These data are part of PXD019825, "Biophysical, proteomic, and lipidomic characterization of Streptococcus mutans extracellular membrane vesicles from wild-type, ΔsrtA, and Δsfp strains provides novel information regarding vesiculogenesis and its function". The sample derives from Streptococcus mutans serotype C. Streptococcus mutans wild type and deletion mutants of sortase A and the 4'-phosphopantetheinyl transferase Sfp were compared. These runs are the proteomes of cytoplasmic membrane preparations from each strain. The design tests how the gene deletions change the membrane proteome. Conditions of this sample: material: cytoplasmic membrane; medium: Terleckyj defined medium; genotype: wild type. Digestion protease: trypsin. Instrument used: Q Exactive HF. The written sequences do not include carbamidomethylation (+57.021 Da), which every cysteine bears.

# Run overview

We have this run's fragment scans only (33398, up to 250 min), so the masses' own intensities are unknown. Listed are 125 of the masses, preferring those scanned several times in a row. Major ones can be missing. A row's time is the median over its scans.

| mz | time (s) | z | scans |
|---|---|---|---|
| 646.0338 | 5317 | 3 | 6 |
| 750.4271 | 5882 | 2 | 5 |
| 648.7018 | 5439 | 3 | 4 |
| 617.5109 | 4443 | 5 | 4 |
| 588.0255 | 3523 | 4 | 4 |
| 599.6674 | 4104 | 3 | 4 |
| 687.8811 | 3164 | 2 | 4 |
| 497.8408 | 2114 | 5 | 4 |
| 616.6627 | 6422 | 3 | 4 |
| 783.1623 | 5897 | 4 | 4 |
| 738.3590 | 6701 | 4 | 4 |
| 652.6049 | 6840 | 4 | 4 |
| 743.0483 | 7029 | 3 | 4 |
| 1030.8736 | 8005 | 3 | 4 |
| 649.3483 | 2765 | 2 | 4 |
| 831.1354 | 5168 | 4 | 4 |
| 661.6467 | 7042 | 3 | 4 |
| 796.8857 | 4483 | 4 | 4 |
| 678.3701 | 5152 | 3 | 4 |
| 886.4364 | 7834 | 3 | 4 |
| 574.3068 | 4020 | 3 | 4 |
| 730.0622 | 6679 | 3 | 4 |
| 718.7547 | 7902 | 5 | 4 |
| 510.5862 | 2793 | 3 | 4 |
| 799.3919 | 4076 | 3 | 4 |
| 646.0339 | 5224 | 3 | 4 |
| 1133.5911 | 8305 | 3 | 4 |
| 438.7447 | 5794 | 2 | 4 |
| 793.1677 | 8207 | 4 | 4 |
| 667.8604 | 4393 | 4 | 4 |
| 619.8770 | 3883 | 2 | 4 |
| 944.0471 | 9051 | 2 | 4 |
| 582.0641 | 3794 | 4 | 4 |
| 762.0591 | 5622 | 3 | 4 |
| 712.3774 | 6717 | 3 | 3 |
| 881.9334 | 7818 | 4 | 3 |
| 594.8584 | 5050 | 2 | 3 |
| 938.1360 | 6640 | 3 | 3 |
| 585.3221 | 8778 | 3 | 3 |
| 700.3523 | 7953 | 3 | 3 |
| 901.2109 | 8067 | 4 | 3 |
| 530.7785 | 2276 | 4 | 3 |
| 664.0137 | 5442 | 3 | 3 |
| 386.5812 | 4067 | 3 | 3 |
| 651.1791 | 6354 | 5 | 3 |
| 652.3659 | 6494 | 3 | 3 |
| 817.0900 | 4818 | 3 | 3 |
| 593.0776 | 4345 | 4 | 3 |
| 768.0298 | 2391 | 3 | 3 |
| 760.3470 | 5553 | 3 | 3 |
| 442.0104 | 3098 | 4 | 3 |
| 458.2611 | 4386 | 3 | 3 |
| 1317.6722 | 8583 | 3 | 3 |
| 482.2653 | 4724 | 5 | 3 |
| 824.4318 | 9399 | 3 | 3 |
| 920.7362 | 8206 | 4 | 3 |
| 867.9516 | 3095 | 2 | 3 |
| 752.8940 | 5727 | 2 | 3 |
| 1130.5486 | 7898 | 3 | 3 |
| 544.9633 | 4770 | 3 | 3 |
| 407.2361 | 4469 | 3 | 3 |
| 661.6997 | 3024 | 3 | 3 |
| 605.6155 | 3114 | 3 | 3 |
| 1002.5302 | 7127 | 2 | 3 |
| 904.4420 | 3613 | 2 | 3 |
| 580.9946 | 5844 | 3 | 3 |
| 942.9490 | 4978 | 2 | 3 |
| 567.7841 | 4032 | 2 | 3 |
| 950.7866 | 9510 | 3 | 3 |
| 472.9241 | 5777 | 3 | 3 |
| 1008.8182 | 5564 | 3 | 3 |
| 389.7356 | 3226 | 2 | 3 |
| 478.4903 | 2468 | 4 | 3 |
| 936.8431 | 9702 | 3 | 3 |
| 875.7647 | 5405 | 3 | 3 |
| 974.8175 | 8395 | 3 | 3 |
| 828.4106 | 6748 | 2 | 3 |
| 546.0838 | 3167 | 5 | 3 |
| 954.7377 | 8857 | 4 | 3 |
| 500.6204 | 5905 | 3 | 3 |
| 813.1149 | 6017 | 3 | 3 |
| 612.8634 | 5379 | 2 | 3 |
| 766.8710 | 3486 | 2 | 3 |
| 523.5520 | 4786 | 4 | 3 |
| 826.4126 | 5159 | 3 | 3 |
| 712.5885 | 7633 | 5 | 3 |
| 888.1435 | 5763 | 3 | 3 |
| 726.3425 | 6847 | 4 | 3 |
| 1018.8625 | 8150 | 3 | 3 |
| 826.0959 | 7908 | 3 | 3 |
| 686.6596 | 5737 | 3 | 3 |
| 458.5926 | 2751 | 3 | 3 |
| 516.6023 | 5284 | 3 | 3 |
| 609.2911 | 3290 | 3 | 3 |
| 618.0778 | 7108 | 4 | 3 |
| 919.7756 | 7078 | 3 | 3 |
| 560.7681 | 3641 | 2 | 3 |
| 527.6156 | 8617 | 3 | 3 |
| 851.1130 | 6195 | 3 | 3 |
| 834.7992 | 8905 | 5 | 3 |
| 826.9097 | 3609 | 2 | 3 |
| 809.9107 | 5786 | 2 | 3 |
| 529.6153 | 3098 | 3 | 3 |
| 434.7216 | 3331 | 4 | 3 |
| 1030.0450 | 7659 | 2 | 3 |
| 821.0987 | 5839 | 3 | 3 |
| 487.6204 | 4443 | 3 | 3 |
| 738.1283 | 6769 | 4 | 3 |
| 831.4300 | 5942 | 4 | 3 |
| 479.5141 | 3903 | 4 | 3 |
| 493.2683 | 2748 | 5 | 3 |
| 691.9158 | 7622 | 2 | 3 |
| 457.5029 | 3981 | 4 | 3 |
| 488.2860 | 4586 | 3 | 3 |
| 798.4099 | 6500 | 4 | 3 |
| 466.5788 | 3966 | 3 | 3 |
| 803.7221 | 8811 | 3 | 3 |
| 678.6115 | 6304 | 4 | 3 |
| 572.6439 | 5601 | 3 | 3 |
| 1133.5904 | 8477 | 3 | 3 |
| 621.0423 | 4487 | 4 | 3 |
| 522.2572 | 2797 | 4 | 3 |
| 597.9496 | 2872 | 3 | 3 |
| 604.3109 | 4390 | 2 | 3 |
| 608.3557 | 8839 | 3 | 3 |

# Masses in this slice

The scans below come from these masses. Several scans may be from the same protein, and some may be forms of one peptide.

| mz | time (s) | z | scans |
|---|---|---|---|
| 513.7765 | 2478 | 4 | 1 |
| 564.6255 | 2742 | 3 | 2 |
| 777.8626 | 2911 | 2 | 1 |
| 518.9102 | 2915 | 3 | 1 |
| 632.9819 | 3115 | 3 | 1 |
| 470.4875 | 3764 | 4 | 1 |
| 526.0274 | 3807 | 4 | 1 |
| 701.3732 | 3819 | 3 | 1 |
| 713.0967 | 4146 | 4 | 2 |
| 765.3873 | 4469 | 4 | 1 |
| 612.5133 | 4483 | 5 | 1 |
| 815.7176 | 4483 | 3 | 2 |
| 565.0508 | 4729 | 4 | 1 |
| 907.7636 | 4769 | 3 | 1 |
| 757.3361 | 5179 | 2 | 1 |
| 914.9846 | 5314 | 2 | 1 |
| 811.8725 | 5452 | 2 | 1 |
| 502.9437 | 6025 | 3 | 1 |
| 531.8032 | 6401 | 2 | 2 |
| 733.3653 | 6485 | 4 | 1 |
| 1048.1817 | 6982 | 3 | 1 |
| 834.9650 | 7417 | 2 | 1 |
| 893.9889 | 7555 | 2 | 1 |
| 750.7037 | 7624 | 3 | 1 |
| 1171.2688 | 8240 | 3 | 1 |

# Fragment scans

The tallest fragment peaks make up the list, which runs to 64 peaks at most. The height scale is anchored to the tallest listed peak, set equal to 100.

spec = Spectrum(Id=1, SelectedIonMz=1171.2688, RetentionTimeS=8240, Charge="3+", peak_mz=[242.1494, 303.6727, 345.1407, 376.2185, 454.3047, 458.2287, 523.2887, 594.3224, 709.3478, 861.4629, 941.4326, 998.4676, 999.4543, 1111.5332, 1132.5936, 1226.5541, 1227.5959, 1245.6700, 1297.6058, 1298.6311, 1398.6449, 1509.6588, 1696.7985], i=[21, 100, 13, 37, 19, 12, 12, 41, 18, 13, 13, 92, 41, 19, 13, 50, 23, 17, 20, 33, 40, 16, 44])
Top candidate: LTNDTALKQFLSEQLLGLQTADIGTMDAFTQK [0.90]
Source protein: ATP-dependent helicase/nuclease subunit A (addA, Q8DT76)
What each peak is: {"376.2185": "y3", "523.2887": "y4", "594.3224": "y5", "709.3478": "y6", "941.4326": "y8", "998.4676": "y9", "1111.5332": "y10", "1226.5541": "y11", "1297.6058": "y12", "1398.6449": "y13", "1696.7985": "y16", "1132.5936": "b10", "1245.6700": "b11", "1509.6588": "y14-NH3", "242.1494": "int QL", "345.1407": "int SEQ"}

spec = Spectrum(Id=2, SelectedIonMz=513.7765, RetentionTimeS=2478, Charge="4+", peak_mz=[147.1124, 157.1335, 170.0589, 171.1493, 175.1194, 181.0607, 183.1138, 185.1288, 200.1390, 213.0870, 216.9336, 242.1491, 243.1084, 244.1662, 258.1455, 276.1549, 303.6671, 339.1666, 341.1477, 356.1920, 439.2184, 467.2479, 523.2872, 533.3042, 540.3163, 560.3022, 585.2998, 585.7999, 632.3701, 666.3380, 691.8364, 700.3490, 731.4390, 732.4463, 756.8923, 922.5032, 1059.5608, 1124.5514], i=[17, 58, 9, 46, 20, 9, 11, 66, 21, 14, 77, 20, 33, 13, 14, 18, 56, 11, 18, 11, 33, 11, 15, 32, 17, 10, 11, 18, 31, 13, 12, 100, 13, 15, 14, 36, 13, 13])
Top candidate: LALQNLPDQHKQNLYEK [0.99]
Source protein: ATP-dependent helicase/nuclease subunit A (addA, Q8DT76)
What each peak is: {"147.1124": "y1", "276.1549": "y2", "439.2184": "y3", "666.3380": "y5", "922.5032": "y7", "1059.5608": "y8", "700.3490": "y11^2", "756.8923": "y12^2", "185.1288": "b2", "540.3163": "b5", "258.1455": "y2-H2O", "585.2998": "y9-H2O^2", "585.7999": "y9-NH3^2", "691.8364": "y11-NH3^2", "523.2872": "b5-NH3", "732.4463": "b7-H2O", "157.1335": "a2", "213.0870": "int PD", "242.1491": "int LQ", "243.1084": "int QN", "341.1477": "int PDQ", "356.1920": "int LQN"}

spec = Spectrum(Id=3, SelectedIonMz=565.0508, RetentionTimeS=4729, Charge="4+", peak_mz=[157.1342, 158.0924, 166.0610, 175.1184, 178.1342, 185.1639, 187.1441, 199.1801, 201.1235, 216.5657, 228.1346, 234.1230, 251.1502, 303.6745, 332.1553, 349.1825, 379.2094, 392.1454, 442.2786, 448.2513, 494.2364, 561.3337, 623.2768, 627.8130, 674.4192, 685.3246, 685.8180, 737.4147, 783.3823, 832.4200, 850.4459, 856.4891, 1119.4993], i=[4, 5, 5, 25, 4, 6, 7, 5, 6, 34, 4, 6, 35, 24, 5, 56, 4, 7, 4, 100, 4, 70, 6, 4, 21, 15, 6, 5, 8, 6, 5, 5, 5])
Top candidate: LHNEEKVQFEDITLLVSSR [0.99]
Source protein: ATP-dependent helicase/nuclease subunit A (addA, Q8DT76)
What each peak is: {"175.1184": "y1", "349.1825": "y3", "448.2513": "y4", "561.3337": "y5", "674.4192": "y6", "251.1502": "b2", "494.2364": "b4", "623.2768": "b5", "850.4459": "b7", "627.8130": "b10^2", "685.3246": "b11^2", "158.0924": "y1-NH3", "332.1553": "y3-NH3", "832.4200": "b7-H2O", "783.3823": "b13-H2O^2", "228.1346": "int VQ", "392.1454": "int FED"}

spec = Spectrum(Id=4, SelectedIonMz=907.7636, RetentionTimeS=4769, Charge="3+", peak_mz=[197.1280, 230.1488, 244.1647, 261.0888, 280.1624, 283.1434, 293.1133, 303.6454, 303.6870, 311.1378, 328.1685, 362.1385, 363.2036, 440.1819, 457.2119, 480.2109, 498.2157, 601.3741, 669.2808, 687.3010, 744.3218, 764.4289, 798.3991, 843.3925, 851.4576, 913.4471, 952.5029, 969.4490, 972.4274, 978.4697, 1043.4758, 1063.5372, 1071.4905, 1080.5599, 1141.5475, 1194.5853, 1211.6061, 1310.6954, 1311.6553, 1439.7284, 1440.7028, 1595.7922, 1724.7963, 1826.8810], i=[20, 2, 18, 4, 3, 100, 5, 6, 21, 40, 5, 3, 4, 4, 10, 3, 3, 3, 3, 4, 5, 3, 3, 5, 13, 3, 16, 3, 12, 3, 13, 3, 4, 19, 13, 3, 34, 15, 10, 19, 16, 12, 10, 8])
Top candidate: FYEPVMETEGVEVMQTSYQTKPK [0.99]
Source protein: ATP-dependent helicase/nuclease subunit A (addA, Q8DT76)
What each peak is: {"244.1647": "y2", "601.3741": "y5", "764.4289": "y6", "851.4576": "y7", "952.5029": "y8", "1080.5599": "y9", "1211.6061": "y10", "1310.6954": "y11", "1439.7284": "y12", "1595.7922": "y14", "798.3991": "y14^2", "913.4471": "y16^2", "1043.4758": "y18^2", "1141.5475": "y20^2", "311.1378": "b2", "440.1819": "b3", "1063.5372": "y9-NH3", "1194.5853": "y10-NH3", "969.4490": "y17-NH3^2", "283.1434": "a2", "197.1280": "int PV", "230.1488": "int TK", "261.0888": "int ME", "293.1133": "int YE", "328.1685": "int PVM", "362.1385": "int MET", "457.2119": "int EPVM", "687.3010": "int PVMETE"}

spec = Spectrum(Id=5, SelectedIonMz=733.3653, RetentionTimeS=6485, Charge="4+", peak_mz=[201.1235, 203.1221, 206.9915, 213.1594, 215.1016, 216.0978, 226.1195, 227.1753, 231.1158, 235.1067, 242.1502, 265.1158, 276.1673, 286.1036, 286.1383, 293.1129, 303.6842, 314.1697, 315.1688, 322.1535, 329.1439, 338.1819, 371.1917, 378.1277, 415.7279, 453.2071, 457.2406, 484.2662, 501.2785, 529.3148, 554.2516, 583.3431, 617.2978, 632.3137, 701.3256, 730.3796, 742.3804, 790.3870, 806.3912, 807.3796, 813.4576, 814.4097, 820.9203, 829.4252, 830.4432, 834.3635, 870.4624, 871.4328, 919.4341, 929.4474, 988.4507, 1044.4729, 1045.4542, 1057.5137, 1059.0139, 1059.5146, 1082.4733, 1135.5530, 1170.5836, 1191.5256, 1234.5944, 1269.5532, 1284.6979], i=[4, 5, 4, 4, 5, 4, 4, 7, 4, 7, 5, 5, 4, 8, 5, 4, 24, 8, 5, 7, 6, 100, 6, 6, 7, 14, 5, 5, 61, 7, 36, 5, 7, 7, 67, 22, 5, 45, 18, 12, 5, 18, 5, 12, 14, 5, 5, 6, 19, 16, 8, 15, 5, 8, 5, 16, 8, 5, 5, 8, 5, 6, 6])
Top candidate: ILQDKSEQDLLKNDVFDDLFTDYR [0.99]
Source protein: ATP-dependent helicase/nuclease subunit A (addA, Q8DT76)
What each peak is: {"338.1819": "y2", "453.2071": "y3", "554.2516": "y4", "701.3256": "y5", "814.4097": "y6", "929.4474": "y7", "1044.4729": "y8", "1191.5256": "y9", "227.1753": "b2", "1057.5137": "b9", "1170.5836": "b10", "820.9203": "b14^2", "870.4624": "b15^2", "1059.0139": "b18^2", "919.4341": "b23^3", "215.1016": "int DV", "242.1502": "int LQ", "329.1439": "int NDV", "378.1277": "int FDD", "457.2406": "int KNDV"}
Probably mixed in: M(ox)VDGVVLVVDAYEGTMPQTR, charge 3, m/z 732.70; its peaks: y2 276.1673, y4 501.2785, b6 617.2978, y5 632.3137, b7 730.3796, y7 790.3870

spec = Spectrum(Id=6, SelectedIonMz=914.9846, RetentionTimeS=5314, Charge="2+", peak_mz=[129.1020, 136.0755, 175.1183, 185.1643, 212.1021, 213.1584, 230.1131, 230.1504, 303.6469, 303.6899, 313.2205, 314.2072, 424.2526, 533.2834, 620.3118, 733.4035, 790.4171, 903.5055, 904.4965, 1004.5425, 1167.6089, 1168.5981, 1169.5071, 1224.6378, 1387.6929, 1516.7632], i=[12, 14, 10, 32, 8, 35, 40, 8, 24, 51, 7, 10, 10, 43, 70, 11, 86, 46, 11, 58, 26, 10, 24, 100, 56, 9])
Top candidate: LVTQYGYTLGISPNFR [0.99]
Source protein: ATP-dependent helicase/nuclease subunit A (addA, Q8DT76)
What each peak is: {"175.1183": "y1", "533.2834": "y4", "620.3118": "y5", "733.4035": "y6", "790.4171": "y7", "903.5055": "y8", "1004.5425": "y9", "1167.6089": "y10", "1224.6378": "y11", "1387.6929": "y12", "213.1584": "b2", "314.2072": "b3", "424.2526": "b4-H2O", "185.1643": "a2", "212.1021": "int PN", "230.1131": "int TQ", "136.0755": "Imm-Y"}

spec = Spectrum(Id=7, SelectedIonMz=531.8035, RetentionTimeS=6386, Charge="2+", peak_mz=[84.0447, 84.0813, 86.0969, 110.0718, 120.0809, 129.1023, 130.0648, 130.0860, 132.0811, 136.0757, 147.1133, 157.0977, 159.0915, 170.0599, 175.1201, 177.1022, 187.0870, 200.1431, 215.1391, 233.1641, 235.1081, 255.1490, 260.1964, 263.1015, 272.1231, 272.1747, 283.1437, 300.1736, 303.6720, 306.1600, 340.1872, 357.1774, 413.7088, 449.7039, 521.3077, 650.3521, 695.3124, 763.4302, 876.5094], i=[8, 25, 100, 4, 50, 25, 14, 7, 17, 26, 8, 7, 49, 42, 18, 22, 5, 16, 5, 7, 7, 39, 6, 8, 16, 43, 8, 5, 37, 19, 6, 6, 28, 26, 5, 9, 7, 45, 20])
Top candidate: WLLENFLK [0.99]
Source protein: ATP-dependent helicase/nuclease subunit A (addA, Q8DT76)
What each peak is: {"147.1133": "y1", "260.1964": "y2", "521.3077": "y4", "650.3521": "y5", "763.4302": "y6", "876.5094": "y7", "300.1736": "b2", "129.1023": "y1-H2O", "130.0860": "y1-NH3", "272.1747": "a2", "357.1774": "int LEN", "84.0447": "Imm-E-H2O", "84.0813": "Imm-K-NH3", "86.0969": "Imm-L/I", "120.0809": "Imm-F", "159.0915": "Imm-W"}

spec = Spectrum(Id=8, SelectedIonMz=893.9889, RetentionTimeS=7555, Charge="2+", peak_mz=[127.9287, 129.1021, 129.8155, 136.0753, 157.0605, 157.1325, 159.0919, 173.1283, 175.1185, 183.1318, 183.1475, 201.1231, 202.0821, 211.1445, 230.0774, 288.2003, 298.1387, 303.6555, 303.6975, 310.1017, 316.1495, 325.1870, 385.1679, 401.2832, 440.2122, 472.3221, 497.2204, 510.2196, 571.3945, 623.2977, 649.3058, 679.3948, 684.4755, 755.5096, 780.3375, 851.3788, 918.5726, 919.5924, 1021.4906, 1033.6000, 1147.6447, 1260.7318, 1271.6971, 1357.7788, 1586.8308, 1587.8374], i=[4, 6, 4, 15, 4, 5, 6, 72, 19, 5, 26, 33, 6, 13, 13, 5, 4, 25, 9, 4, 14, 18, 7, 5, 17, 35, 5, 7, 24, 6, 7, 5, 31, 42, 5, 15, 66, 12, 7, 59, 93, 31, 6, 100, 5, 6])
Top candidate: SIDNPLNDYALVALLR [0.99]
Source protein: ATP-dependent helicase/nuclease subunit A (addA, Q8DT76)
What each peak is: {"175.1185": "y1", "288.2003": "y2", "401.2832": "y3", "472.3221": "y4", "571.3945": "y5", "684.4755": "y6", "755.5096": "y7", "918.5726": "y8", "1033.6000": "y9", "1147.6447": "y10", "1260.7318": "y11", "1357.7788": "y12", "679.3948": "y12^2", "1586.8308": "y14", "201.1231": "b2", "316.1495": "b3", "298.1387": "b3-H2O", "510.2196": "b5-NH3", "623.2977": "b6-NH3", "851.3788": "b8-H2O", "173.1283": "a2", "183.1475": "int PL-CO", "202.0821": "int DN-CO", "211.1445": "int PL", "230.0774": "int DN", "325.1870": "int NPL", "440.2122": "int IDNP", "136.0753": "Imm-Y", "1587.8374": "y14 13C"}

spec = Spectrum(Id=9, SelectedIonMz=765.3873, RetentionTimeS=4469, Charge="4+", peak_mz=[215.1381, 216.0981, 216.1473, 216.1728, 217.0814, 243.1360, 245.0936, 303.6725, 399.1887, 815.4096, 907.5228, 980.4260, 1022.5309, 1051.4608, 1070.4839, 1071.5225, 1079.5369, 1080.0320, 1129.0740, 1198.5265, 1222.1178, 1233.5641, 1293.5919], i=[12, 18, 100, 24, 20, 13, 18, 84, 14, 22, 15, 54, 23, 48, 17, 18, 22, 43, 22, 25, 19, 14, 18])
Top candidate: ASQSEISVVNQEHEQEIKDYIDQIKK [0.60]
Source protein: Chorismate synthase (aroC, Q8DUW1), if the peptide is right
What each peak is: {"907.5228": "y7", "1022.5309": "y16^2", "1079.5369": "y17^2", "1129.0740": "y18^2", "1222.1178": "y20^2", "1080.0320": "y17^2 13C"}

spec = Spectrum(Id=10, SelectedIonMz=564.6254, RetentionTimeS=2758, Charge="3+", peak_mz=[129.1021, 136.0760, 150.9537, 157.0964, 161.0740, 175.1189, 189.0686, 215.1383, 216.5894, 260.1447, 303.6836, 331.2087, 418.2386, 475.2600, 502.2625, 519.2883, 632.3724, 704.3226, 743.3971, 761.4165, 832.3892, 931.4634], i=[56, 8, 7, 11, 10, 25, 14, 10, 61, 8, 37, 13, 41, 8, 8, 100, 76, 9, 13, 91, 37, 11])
Top candidate: MKIESDQVEITSGVR [0.98]
Source protein: Chorismate synthase (aroC, Q8DUW1)
What each peak is: {"175.1189": "y1", "331.2087": "y3", "418.2386": "y4", "519.2883": "y5", "632.3724": "y6", "761.4165": "y7", "260.1447": "b2", "502.2625": "b4", "704.3226": "b6", "832.3892": "b7", "931.4634": "b8", "743.3971": "y7-H2O", "129.1021": "int GV-CO", "157.0964": "int GV", "215.1383": "int IT"}

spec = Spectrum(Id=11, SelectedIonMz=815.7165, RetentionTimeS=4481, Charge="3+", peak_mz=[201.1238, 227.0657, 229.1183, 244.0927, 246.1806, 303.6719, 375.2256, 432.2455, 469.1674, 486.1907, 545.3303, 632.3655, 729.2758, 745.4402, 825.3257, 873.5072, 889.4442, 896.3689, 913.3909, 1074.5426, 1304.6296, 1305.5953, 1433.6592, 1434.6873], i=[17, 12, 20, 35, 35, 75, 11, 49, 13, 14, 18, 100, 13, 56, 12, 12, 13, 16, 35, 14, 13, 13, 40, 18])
Top candidate: DQQNQDLAVEDDSNQISLGEVK [0.99]
Source protein: ATP-dependent helicase/nuclease subunit A (addA, Q8DT76)
What each peak is: {"246.1806": "y2", "375.2256": "y3", "432.2455": "y4", "545.3303": "y5", "632.3655": "y6", "745.4402": "y7", "873.5072": "y8", "1304.6296": "y12", "1433.6592": "y13", "244.0927": "b2", "486.1907": "b4", "729.2758": "b6", "913.3909": "b8", "227.0657": "b2-NH3", "469.1674": "b4-NH3", "825.3257": "b7-NH3", "896.3689": "b8-NH3", "201.1238": "int IS", "229.1183": "int DL"}

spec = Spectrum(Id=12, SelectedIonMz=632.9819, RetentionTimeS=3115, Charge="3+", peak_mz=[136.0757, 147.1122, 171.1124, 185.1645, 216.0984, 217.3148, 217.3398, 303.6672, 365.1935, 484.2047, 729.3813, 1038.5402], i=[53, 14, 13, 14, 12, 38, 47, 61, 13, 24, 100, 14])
Top candidate: GANTYKDFSAIPEQEVK [0.60]
Source protein: ATP-dependent helicase/nuclease subunit A (addA, Q8DT76), if the peptide is right
What each peak is: {"147.1122": "y1", "729.3813": "y6", "365.1935": "y6^2", "484.2047": "b9-NH3^2", "216.0984": "int NT", "136.0757": "Imm-Y"}

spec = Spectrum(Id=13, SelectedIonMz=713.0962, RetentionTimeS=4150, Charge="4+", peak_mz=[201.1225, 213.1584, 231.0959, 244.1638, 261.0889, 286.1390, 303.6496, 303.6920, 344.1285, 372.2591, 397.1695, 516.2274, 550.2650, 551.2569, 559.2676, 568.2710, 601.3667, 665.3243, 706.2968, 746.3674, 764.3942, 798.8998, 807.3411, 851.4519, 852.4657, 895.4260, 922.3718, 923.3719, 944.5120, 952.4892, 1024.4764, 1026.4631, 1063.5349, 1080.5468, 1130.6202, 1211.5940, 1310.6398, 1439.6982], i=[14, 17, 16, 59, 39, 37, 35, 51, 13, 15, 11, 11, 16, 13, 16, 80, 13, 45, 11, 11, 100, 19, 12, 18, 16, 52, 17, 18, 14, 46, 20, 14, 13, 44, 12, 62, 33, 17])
Compared with scan 4, the neutral mass is about 128.09 Da heavier. The peaks in common include that scan's y2, y5, y7, y8, y9, y10 and y12. Shifted by that mass: scan 4's b3 to 568.2710 (b4 here).
Top candidate: KFYEPVMETEGVEVMQTSYQTKPK [0.90]
Source protein: ATP-dependent helicase/nuclease subunit A (addA, Q8DT76)
What each peak is: {"244.1638": "y2", "372.2591": "y3", "601.3667": "y5", "201.1225": "y5^3", "851.4519": "y7", "952.4892": "y8", "1080.5468": "y9", "1211.5940": "y10", "1439.6982": "y12", "568.2710": "b4", "665.3243": "b5", "764.3942": "b6", "895.4260": "b7", "1024.4764": "b8", "1063.5349": "y9-NH3", "550.2650": "b4-H2O", "551.2569": "b4-NH3", "746.3674": "b6-H2O", "231.0959": "int ET", "261.0889": "int ME", "286.1390": "int EGV"}

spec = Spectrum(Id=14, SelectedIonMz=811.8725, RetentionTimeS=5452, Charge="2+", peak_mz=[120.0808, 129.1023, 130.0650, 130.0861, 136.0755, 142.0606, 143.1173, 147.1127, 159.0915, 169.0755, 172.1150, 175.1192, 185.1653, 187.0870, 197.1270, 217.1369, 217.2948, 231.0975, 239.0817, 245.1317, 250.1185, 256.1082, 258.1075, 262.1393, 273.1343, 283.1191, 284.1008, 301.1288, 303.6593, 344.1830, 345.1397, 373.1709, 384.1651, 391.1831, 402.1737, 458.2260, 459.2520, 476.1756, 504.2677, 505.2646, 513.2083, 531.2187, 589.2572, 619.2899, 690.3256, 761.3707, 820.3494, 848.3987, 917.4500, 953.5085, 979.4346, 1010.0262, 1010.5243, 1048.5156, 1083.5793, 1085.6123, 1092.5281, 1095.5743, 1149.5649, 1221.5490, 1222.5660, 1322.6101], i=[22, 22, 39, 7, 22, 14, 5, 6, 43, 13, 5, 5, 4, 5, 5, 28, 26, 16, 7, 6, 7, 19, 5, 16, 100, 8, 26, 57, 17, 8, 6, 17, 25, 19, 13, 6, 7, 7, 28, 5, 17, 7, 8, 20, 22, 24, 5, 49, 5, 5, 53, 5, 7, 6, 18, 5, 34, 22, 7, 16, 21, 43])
Top candidate: NWTEIMSAADIEDK [0.99]
Source protein: Chorismate synthase (aroC, Q8DUW1)
What each peak is: {"147.1127": "y1", "262.1393": "y2", "391.1831": "y3", "504.2677": "y4", "619.2899": "y5", "690.3256": "y6", "761.3707": "y7", "848.3987": "y8", "979.4346": "y9", "1092.5281": "y10", "1221.5490": "y11", "1322.6101": "y12", "301.1288": "b2", "402.1737": "b3", "531.2187": "b4", "129.1023": "y1-H2O", "130.0861": "y1-NH3", "373.1709": "y3-H2O", "283.1191": "b2-H2O", "284.1008": "b2-NH3", "384.1651": "b3-H2O", "513.2083": "b4-H2O", "273.1343": "a2", "217.1369": "int IM-CO", "231.0975": "int TE", "245.1317": "int IM", "258.1075": "int AAD", "344.1830": "int TEI", "345.1397": "int SAAD", "159.0915": "Imm-W"}

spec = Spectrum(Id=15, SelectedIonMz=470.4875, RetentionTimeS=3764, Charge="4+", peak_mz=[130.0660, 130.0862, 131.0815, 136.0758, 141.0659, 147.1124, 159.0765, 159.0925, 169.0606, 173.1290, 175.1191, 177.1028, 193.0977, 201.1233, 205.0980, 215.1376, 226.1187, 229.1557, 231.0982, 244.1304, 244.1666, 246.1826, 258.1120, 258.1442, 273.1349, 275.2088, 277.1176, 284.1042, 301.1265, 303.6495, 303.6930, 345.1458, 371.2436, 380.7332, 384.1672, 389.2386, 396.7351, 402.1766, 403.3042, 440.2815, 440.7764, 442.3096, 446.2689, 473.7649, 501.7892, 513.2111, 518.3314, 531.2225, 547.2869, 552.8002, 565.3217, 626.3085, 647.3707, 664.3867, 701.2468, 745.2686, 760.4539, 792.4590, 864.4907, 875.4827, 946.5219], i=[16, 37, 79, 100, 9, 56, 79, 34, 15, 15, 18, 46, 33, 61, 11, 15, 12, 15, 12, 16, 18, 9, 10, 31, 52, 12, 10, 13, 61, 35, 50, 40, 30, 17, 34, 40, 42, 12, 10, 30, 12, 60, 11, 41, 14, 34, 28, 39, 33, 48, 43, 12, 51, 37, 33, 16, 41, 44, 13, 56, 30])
Compared with scan 14, the neutral mass is about 256.19 Da heavier. Recurring here: that scan's b2, b3, b4 and y1. Moved by the same mass: that scan's y2 to 518.3314 (y4 here), y3 to 647.3707 (y5 here), y4 to 760.4539 (y6 here), y5 to 875.4827 (y7 here), y6 to 946.5219 (y8 here).
Top candidate: NWTEIMSAADIEDKKK [0.99]
Source protein: Chorismate synthase (aroC, Q8DUW1)
What each peak is: {"147.1124": "y1", "275.2088": "y2", "403.3042": "y3", "518.3314": "y4", "647.3707": "y5", "760.4539": "y6", "380.7332": "y6^2", "875.4827": "y7", "946.5219": "y8", "473.7649": "y8^2", "552.8002": "y10^2", "301.1265": "b2", "402.1766": "b3", "531.2225": "b4", "130.0862": "y1-NH3", "284.1042": "b2-NH3", "384.1672": "b3-H2O", "513.2111": "b4-H2O", "273.1349": "a2", "159.0925": "Imm-W"}

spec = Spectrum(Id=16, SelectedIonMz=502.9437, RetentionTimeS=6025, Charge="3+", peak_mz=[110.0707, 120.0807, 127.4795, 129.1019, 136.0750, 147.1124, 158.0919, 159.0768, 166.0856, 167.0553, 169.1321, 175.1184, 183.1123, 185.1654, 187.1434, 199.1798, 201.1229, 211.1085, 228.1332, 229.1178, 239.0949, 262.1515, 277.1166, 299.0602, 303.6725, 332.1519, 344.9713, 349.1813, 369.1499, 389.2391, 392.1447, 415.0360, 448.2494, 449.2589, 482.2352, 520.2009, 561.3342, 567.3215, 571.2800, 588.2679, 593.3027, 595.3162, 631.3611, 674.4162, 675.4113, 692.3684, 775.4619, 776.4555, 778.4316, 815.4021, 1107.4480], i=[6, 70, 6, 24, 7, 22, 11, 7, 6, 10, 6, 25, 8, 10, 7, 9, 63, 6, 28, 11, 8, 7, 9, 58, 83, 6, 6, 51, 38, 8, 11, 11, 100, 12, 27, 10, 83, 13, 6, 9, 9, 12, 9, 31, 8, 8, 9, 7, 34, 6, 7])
Against scan 3, the neutral mass is about 750.36 Da lighter. Recurring here: scan 3's y1, y3, y4, y5 and y6.
Top candidate: VQFEDITLLVSSR [0.99]
Source protein: ATP-dependent helicase/nuclease subunit A (addA, Q8DT76)
What each peak is: {"175.1184": "y1", "262.1515": "y2", "349.1813": "y3", "448.2494": "y4", "561.3342": "y5", "674.4162": "y6", "775.4619": "y7", "228.1332": "b2", "158.0919": "y1-NH3", "332.1519": "y3-NH3", "211.1085": "b2-NH3", "201.1229": "int DI-CO", "229.1178": "int DI", "277.1166": "int FE", "392.1447": "int FED", "520.2009": "int QFED", "120.0807": "Imm-F"}

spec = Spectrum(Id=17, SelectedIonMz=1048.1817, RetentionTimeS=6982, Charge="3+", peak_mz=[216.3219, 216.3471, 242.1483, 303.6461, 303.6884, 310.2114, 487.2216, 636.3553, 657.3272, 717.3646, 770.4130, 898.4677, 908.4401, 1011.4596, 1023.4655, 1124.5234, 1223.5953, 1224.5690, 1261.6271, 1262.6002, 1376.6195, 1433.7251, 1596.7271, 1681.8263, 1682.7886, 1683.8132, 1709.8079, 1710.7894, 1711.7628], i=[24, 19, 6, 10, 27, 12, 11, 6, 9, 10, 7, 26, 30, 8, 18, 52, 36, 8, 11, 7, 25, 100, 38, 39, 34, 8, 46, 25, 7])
Top candidate: TRNDGILQTFDDYGIPLVTDGGEQNYLK [0.90]
Source protein: ATP-dependent helicase/nuclease subunit A (addA, Q8DT76)
What each peak is: {"908.4401": "y8", "1023.4655": "y9", "1124.5234": "y10", "1223.5953": "y11", "1433.7251": "y13", "717.3646": "y13^2", "487.2216": "b4", "657.3272": "b6", "770.4130": "b7", "898.4677": "b8", "1261.6271": "b11", "1376.6195": "b12", "1596.7271": "b14", "1709.8079": "b15", "242.1483": "int LQ", "310.2114": "int PLV"}

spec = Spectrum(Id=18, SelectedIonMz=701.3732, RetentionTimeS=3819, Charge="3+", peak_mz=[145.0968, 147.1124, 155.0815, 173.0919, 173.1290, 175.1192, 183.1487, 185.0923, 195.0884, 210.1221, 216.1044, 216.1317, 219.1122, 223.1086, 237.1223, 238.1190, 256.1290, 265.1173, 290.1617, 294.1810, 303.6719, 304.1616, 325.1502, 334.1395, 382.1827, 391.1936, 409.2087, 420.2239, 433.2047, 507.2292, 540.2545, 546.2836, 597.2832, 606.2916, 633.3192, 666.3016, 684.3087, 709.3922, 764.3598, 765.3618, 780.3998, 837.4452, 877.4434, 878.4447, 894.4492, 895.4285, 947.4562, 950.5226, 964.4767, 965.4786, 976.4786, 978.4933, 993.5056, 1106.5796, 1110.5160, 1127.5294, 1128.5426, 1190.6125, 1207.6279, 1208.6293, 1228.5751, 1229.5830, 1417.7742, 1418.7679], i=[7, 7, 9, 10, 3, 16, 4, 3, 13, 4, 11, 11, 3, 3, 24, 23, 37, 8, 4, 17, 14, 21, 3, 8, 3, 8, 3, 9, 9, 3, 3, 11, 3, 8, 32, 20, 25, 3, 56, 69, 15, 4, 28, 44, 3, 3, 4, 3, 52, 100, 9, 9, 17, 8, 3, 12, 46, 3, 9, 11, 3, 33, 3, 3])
Top candidate: HGLTMGSPITLNVTNRDFK isolated at M+1 [0.90]
Source protein: Chorismate synthase (aroC, Q8DUW1)
What each peak is: {"147.1124": "y1", "294.1810": "y2", "409.2087": "y3", "780.3998": "y6", "993.5056": "y8", "1106.5796": "y9", "1207.6279": "y10", "1417.7742": "y12", "709.3922": "y12^2", "195.0884": "b2", "540.2545": "b5", "597.2832": "b6", "684.3087": "b7", "391.1936": "b8^2", "894.4492": "b9", "976.4786": "y8-NH3", "1190.6125": "y10-NH3", "290.1617": "b3-H2O", "666.3016": "b7-H2O", "382.1827": "b8-H2O^2", "1208.6293": "y10 13C", "1418.7679": "y12 13C"}

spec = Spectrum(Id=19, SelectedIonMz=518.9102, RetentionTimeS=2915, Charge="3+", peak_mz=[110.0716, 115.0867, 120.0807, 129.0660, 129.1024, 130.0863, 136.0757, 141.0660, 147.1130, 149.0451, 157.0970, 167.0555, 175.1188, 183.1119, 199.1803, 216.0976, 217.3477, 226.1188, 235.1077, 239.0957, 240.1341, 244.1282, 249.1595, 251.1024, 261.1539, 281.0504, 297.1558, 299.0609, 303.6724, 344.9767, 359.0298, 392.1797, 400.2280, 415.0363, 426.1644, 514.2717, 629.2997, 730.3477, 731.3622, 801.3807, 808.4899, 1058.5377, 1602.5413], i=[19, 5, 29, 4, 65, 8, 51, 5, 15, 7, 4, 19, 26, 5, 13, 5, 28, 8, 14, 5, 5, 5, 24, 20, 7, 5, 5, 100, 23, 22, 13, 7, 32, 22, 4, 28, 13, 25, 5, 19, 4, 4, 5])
Top candidate: IYDFSQATDNPQR [0.99]
Source protein: ATP-dependent helicase/nuclease subunit A (addA, Q8DT76)
What each peak is: {"175.1188": "y1", "400.2280": "y3", "514.2717": "y4", "629.2997": "y5", "730.3477": "y6", "801.3807": "y7", "392.1797": "b3", "249.1595": "a2", "426.1644": "int YDF", "120.0807": "Imm-F", "136.0757": "Imm-Y"}

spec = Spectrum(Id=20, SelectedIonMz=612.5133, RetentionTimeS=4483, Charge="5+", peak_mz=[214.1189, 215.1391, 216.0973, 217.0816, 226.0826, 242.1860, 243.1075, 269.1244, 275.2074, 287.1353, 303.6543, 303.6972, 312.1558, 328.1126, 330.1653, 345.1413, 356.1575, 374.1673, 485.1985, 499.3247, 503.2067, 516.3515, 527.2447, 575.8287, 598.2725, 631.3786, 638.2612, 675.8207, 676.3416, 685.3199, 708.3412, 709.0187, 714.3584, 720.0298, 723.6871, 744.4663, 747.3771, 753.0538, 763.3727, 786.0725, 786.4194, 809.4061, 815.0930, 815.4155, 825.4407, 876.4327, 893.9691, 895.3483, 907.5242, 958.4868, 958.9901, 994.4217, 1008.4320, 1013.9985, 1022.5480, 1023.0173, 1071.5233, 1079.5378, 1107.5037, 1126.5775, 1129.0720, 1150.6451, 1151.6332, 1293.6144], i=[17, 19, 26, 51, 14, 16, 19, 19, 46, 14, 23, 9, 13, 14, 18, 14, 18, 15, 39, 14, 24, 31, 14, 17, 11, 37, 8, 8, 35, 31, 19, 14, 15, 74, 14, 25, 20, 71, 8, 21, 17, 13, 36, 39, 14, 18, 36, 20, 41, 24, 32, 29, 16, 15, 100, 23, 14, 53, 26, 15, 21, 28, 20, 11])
Top candidate: ASQSEISVVNQEHEQEIKDYIDQIKK [0.99]
Source protein: Chorismate synthase (aroC, Q8DUW1)
What each peak is: {"275.2074": "y2", "516.3515": "y4", "631.3786": "y5", "744.4663": "y6", "907.5242": "y7", "1022.5480": "y8", "1150.6451": "y9", "575.8287": "y9^2", "825.4407": "y13^2", "893.9691": "y14^2", "958.4868": "y15^2", "1079.5378": "y17^2", "720.0298": "y17^3", "1129.0720": "y18^2", "753.0538": "y18^3", "786.0725": "y19^3", "815.0930": "y20^3", "287.1353": "b3", "374.1673": "b4", "503.2067": "b5", "499.3247": "y4-NH3", "1013.9985": "y16-NH3^2", "269.1244": "b3-H2O", "356.1575": "b4-H2O", "485.1985": "b5-H2O", "598.2725": "b6-H2O", "685.3199": "b7-H2O", "214.1189": "int VN", "216.0973": "int SQ", "217.0816": "int SE", "242.1860": "int IK", "243.1075": "int NQ", "312.1558": "int SEI-H2O", "330.1653": "int SEI", "345.1413": "int QSE", "958.9901": "y15^2 13C"}

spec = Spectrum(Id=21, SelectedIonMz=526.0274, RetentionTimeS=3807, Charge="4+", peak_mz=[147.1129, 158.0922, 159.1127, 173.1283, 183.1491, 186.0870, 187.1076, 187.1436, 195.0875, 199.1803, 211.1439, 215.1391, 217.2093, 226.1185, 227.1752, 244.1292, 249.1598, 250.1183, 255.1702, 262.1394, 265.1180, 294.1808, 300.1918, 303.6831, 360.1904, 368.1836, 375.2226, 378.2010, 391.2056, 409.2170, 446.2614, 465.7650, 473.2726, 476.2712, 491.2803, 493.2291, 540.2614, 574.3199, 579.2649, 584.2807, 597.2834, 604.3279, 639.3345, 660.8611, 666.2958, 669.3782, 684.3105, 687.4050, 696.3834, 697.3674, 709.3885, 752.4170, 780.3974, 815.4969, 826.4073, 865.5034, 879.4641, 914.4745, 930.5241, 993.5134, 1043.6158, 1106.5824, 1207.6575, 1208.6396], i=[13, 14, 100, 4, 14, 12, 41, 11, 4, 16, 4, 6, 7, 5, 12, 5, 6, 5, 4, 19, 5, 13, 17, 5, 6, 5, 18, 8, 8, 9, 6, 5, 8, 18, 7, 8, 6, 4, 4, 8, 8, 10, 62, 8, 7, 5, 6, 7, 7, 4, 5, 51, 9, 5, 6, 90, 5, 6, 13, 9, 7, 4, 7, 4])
Top candidate: HGLTMGSPITLNVTNRDFK [0.99]
Source protein: Chorismate synthase (aroC, Q8DUW1)
What each peak is: {"147.1129": "y1", "294.1808": "y2", "780.3974": "y6", "879.4641": "y7", "993.5134": "y8", "1106.5824": "y9", "1207.6575": "y10", "604.3279": "y10^2", "660.8611": "y11^2", "709.3885": "y12^2", "473.2726": "y12^3", "195.0875": "b2", "409.2170": "b4", "540.2614": "b5", "597.2834": "b6", "684.3105": "b7", "391.2056": "b4-H2O", "579.2649": "b6-H2O", "666.2958": "b7-H2O"}
Probably mixed in: SVLLYTLDK, charge 2, m/z 526.31; its peaks: b2 187.1076, y2 262.1394, b3 300.1918, y3 375.2226, y4 476.2712, y5 639.3345, y6 752.4170, y7 865.5034

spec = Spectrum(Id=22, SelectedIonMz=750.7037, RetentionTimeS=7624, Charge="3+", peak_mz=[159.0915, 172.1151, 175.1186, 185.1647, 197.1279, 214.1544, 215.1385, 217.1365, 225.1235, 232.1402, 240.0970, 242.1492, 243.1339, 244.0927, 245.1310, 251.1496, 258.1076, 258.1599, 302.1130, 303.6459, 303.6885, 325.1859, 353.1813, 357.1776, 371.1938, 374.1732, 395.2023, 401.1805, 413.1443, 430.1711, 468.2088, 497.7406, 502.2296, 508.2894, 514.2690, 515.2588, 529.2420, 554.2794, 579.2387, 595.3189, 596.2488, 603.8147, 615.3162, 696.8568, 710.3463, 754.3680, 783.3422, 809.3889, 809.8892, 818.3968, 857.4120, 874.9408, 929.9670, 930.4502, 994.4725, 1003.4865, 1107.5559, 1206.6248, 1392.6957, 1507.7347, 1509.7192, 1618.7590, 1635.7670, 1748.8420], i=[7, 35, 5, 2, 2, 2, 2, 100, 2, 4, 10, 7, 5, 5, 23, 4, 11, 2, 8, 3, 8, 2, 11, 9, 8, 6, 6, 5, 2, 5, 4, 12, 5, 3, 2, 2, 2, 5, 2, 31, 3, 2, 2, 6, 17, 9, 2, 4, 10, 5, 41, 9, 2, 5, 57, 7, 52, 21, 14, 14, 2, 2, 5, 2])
Top candidate: MIEQLQDWVLHFDSLYGR [0.99]
Source protein: ATP-dependent helicase/nuclease subunit A (addA, Q8DT76)
What each peak is: {"175.1186": "y1", "232.1402": "y2", "395.2023": "y3", "508.2894": "y4", "595.3189": "y5", "710.3463": "y6", "857.4120": "y7", "994.4725": "y8", "497.7406": "y8^2", "1107.5559": "y9", "554.2794": "y9^2", "1206.6248": "y10", "603.8147": "y10^2", "1392.6957": "y11", "696.8568": "y11^2", "1507.7347": "y12", "754.3680": "y12^2", "818.3968": "y13^2", "874.9408": "y14^2", "1003.4865": "y16^2", "245.1310": "b2", "374.1732": "b3", "502.2296": "b4", "615.3162": "b5", "1618.7590": "y13-NH3", "809.3889": "y13-H2O^2", "809.8892": "y13-NH3^2", "929.9670": "y15-H2O^2", "930.4502": "y15-NH3^2", "217.1365": "a2", "214.1544": "int QL-CO", "215.1385": "int IE-CO", "225.1235": "int IE-H2O", "240.0970": "int EQ-H2O", "242.1492": "int QL", "243.1339": "int IE", "244.0927": "int QD", "251.1496": "int LH", "258.1076": "int EQ", "302.1130": "int DW", "353.1813": "int IEQ-H2O", "357.1776": "int LQD", "371.1938": "int IEQ", "401.1805": "int DWV", "430.1711": "int QDW", "529.2420": "int QDWV", "159.0915": "Imm-W"}

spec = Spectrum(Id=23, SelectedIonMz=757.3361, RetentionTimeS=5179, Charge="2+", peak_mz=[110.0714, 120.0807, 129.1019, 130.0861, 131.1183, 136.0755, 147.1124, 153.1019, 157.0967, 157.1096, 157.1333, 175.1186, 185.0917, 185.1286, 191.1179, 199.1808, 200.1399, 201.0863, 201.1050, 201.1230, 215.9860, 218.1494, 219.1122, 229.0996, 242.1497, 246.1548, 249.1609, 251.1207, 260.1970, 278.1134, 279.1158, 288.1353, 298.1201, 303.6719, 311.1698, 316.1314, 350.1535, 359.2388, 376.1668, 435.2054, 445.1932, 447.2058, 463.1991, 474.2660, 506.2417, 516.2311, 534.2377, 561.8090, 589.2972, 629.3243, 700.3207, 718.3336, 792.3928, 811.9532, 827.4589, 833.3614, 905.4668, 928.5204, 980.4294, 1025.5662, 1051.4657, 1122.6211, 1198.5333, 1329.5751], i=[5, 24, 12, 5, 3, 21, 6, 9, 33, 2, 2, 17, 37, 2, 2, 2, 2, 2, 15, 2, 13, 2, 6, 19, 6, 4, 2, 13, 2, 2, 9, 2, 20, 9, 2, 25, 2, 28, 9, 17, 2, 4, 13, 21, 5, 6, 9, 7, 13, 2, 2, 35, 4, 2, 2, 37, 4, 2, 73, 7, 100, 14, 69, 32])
Top candidate: SPMFAFDEDDLAR [0.99]
Source protein: ATP-dependent helicase/nuclease subunit A (addA, Q8DT76)
What each peak is: {"175.1186": "y1", "246.1548": "y2", "359.2388": "y3", "474.2660": "y4", "589.2972": "y5", "718.3336": "y6", "833.3614": "y7", "980.4294": "y8", "1051.4657": "y9", "1198.5333": "y10", "1329.5751": "y11", "185.0917": "b2", "316.1314": "b3", "463.1991": "b4", "534.2377": "b5", "157.1096": "y1-H2O", "700.3207": "y6-H2O", "298.1201": "b3-H2O", "445.1932": "b4-H2O", "516.2311": "b5-H2O", "157.0967": "a2", "288.1353": "a3", "435.2054": "a4", "506.2417": "a5", "157.1333": "int LA-CO", "185.1286": "int LA", "191.1179": "int FA-CO", "201.1050": "int PM-CO", "219.1122": "int FA", "229.0996": "int PM", "251.1207": "int MF-CO", "279.1158": "int MF", "350.1535": "int MFA", "376.1668": "int PMF", "447.2058": "int PMFA", "120.0807": "Imm-F"}

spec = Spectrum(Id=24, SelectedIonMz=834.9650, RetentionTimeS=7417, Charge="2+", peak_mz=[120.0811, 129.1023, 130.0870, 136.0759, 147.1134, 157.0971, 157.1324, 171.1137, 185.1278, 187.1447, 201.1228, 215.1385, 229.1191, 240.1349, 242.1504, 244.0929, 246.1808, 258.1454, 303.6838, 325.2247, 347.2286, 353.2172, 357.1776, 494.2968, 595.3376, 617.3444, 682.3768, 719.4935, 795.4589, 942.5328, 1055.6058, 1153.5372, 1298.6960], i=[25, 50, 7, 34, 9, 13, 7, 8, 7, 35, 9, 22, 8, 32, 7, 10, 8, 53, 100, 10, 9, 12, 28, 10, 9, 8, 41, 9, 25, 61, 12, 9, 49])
Top candidate: GVTIDQLFISTFTVK [0.99]
Source protein: ATP-dependent helicase/nuclease subunit A (addA, Q8DT76)
What each peak is: {"147.1134": "y1", "246.1808": "y2", "347.2286": "y3", "494.2968": "y4", "595.3376": "y5", "682.3768": "y6", "795.4589": "y7", "942.5328": "y8", "1055.6058": "y9", "1298.6960": "y11", "157.0971": "b2", "258.1454": "b3", "130.0870": "y1-NH3", "240.1349": "b3-H2O", "353.2172": "b4-H2O", "129.1023": "a2", "187.1447": "int TI-CO", "201.1228": "int VT", "215.1385": "int TI", "229.1191": "int ID", "242.1504": "int QL", "244.0929": "int DQ", "357.1776": "int IDQ", "120.0811": "Imm-F"}

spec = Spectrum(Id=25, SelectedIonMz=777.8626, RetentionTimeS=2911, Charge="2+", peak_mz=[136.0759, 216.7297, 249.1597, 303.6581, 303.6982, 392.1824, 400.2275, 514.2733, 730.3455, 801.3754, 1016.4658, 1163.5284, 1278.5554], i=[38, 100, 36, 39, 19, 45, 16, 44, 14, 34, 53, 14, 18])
The same neutral mass as scan 19, in a different charge state and at about the same time. The peaks in common include that scan's b3, y3, y4, y6 and y7.
Top candidate: IYDFSQATDNPQR [0.99]
Source protein: ATP-dependent helicase/nuclease subunit A (addA, Q8DT76)
What each peak is: {"400.2275": "y3", "514.2733": "y4", "730.3455": "y6", "801.3754": "y7", "1016.4658": "y9", "1163.5284": "y10", "1278.5554": "y11", "392.1824": "b3", "249.1597": "a2", "136.0759": "Imm-Y"}

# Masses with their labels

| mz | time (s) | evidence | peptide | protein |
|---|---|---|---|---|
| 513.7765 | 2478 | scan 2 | LALQNLPDQHKQNLYEK | addA |
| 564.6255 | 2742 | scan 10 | MKIESDQVEITSGVR | aroC |
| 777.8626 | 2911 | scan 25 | IYDFSQATDNPQR | addA |
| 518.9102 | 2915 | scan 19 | IYDFSQATDNPQR | addA |
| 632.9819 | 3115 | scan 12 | GANTYKDFSAIPEQEVK (uncertain) | addA, if the peptide is right |
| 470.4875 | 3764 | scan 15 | NWTEIMSAADIEDKKK | aroC |
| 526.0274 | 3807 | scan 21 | HGLTMGSPITLNVTNRDFK | aroC |
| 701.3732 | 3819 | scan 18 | HGLTMGSPITLNVTNRDFK isolated at M+1 | aroC |
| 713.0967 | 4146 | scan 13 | KFYEPVMETEGVEVMQTSYQTKPK | addA |
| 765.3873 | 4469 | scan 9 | ASQSEISVVNQEHEQEIKDYIDQIKK (uncertain) | aroC, if the peptide is right |
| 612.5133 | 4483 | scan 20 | ASQSEISVVNQEHEQEIKDYIDQIKK | aroC |
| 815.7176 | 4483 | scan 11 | DQQNQDLAVEDDSNQISLGEVK | addA |
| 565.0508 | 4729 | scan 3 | LHNEEKVQFEDITLLVSSR | addA |
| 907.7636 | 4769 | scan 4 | FYEPVMETEGVEVMQTSYQTKPK | addA |
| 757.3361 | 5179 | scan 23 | SPMFAFDEDDLAR | addA |
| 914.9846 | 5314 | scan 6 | LVTQYGYTLGISPNFR | addA |
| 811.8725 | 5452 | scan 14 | NWTEIMSAADIEDK | aroC |
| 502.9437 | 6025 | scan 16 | VQFEDITLLVSSR | addA |
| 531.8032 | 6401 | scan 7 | WLLENFLK | addA |
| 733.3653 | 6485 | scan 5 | ILQDKSEQDLLKNDVFDDLFTDYR | addA |
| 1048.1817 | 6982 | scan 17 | TRNDGILQTFDDYGIPLVTDGGEQNYLK | addA |
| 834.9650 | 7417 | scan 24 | GVTIDQLFISTFTVK | addA |
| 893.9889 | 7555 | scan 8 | SIDNPLNDYALVALLR | addA |
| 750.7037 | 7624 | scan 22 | MIEQLQDWVLHFDSLYGR | addA |
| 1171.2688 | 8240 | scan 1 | LTNDTALKQFLSEQLLGLQTADIGTMDAFTQK | addA |

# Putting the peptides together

- Scans 1, 2, 3, 4, 5, 6, 7, 8, 11, 13, 16, 17, 19, 22, 23, 24 and 25: 16 peptides of ATP-dependent helicase/nuclease subunit A (addA, Q8DT76). These scans cover residues 68-82, 101-172, 204-224, 282-299, 537-558, 567-613, 626-671 and 1016-1039 of its 1212 residues. Scan 12 may belong here too.
- Scans 10, 14, 15, 18, 20 and 21: 5 peptides of Chorismate synthase (aroC, Q8DUW1). These scans cover residues 49-98 and 184-209 of its 388 residues. Scan 9 may belong here too.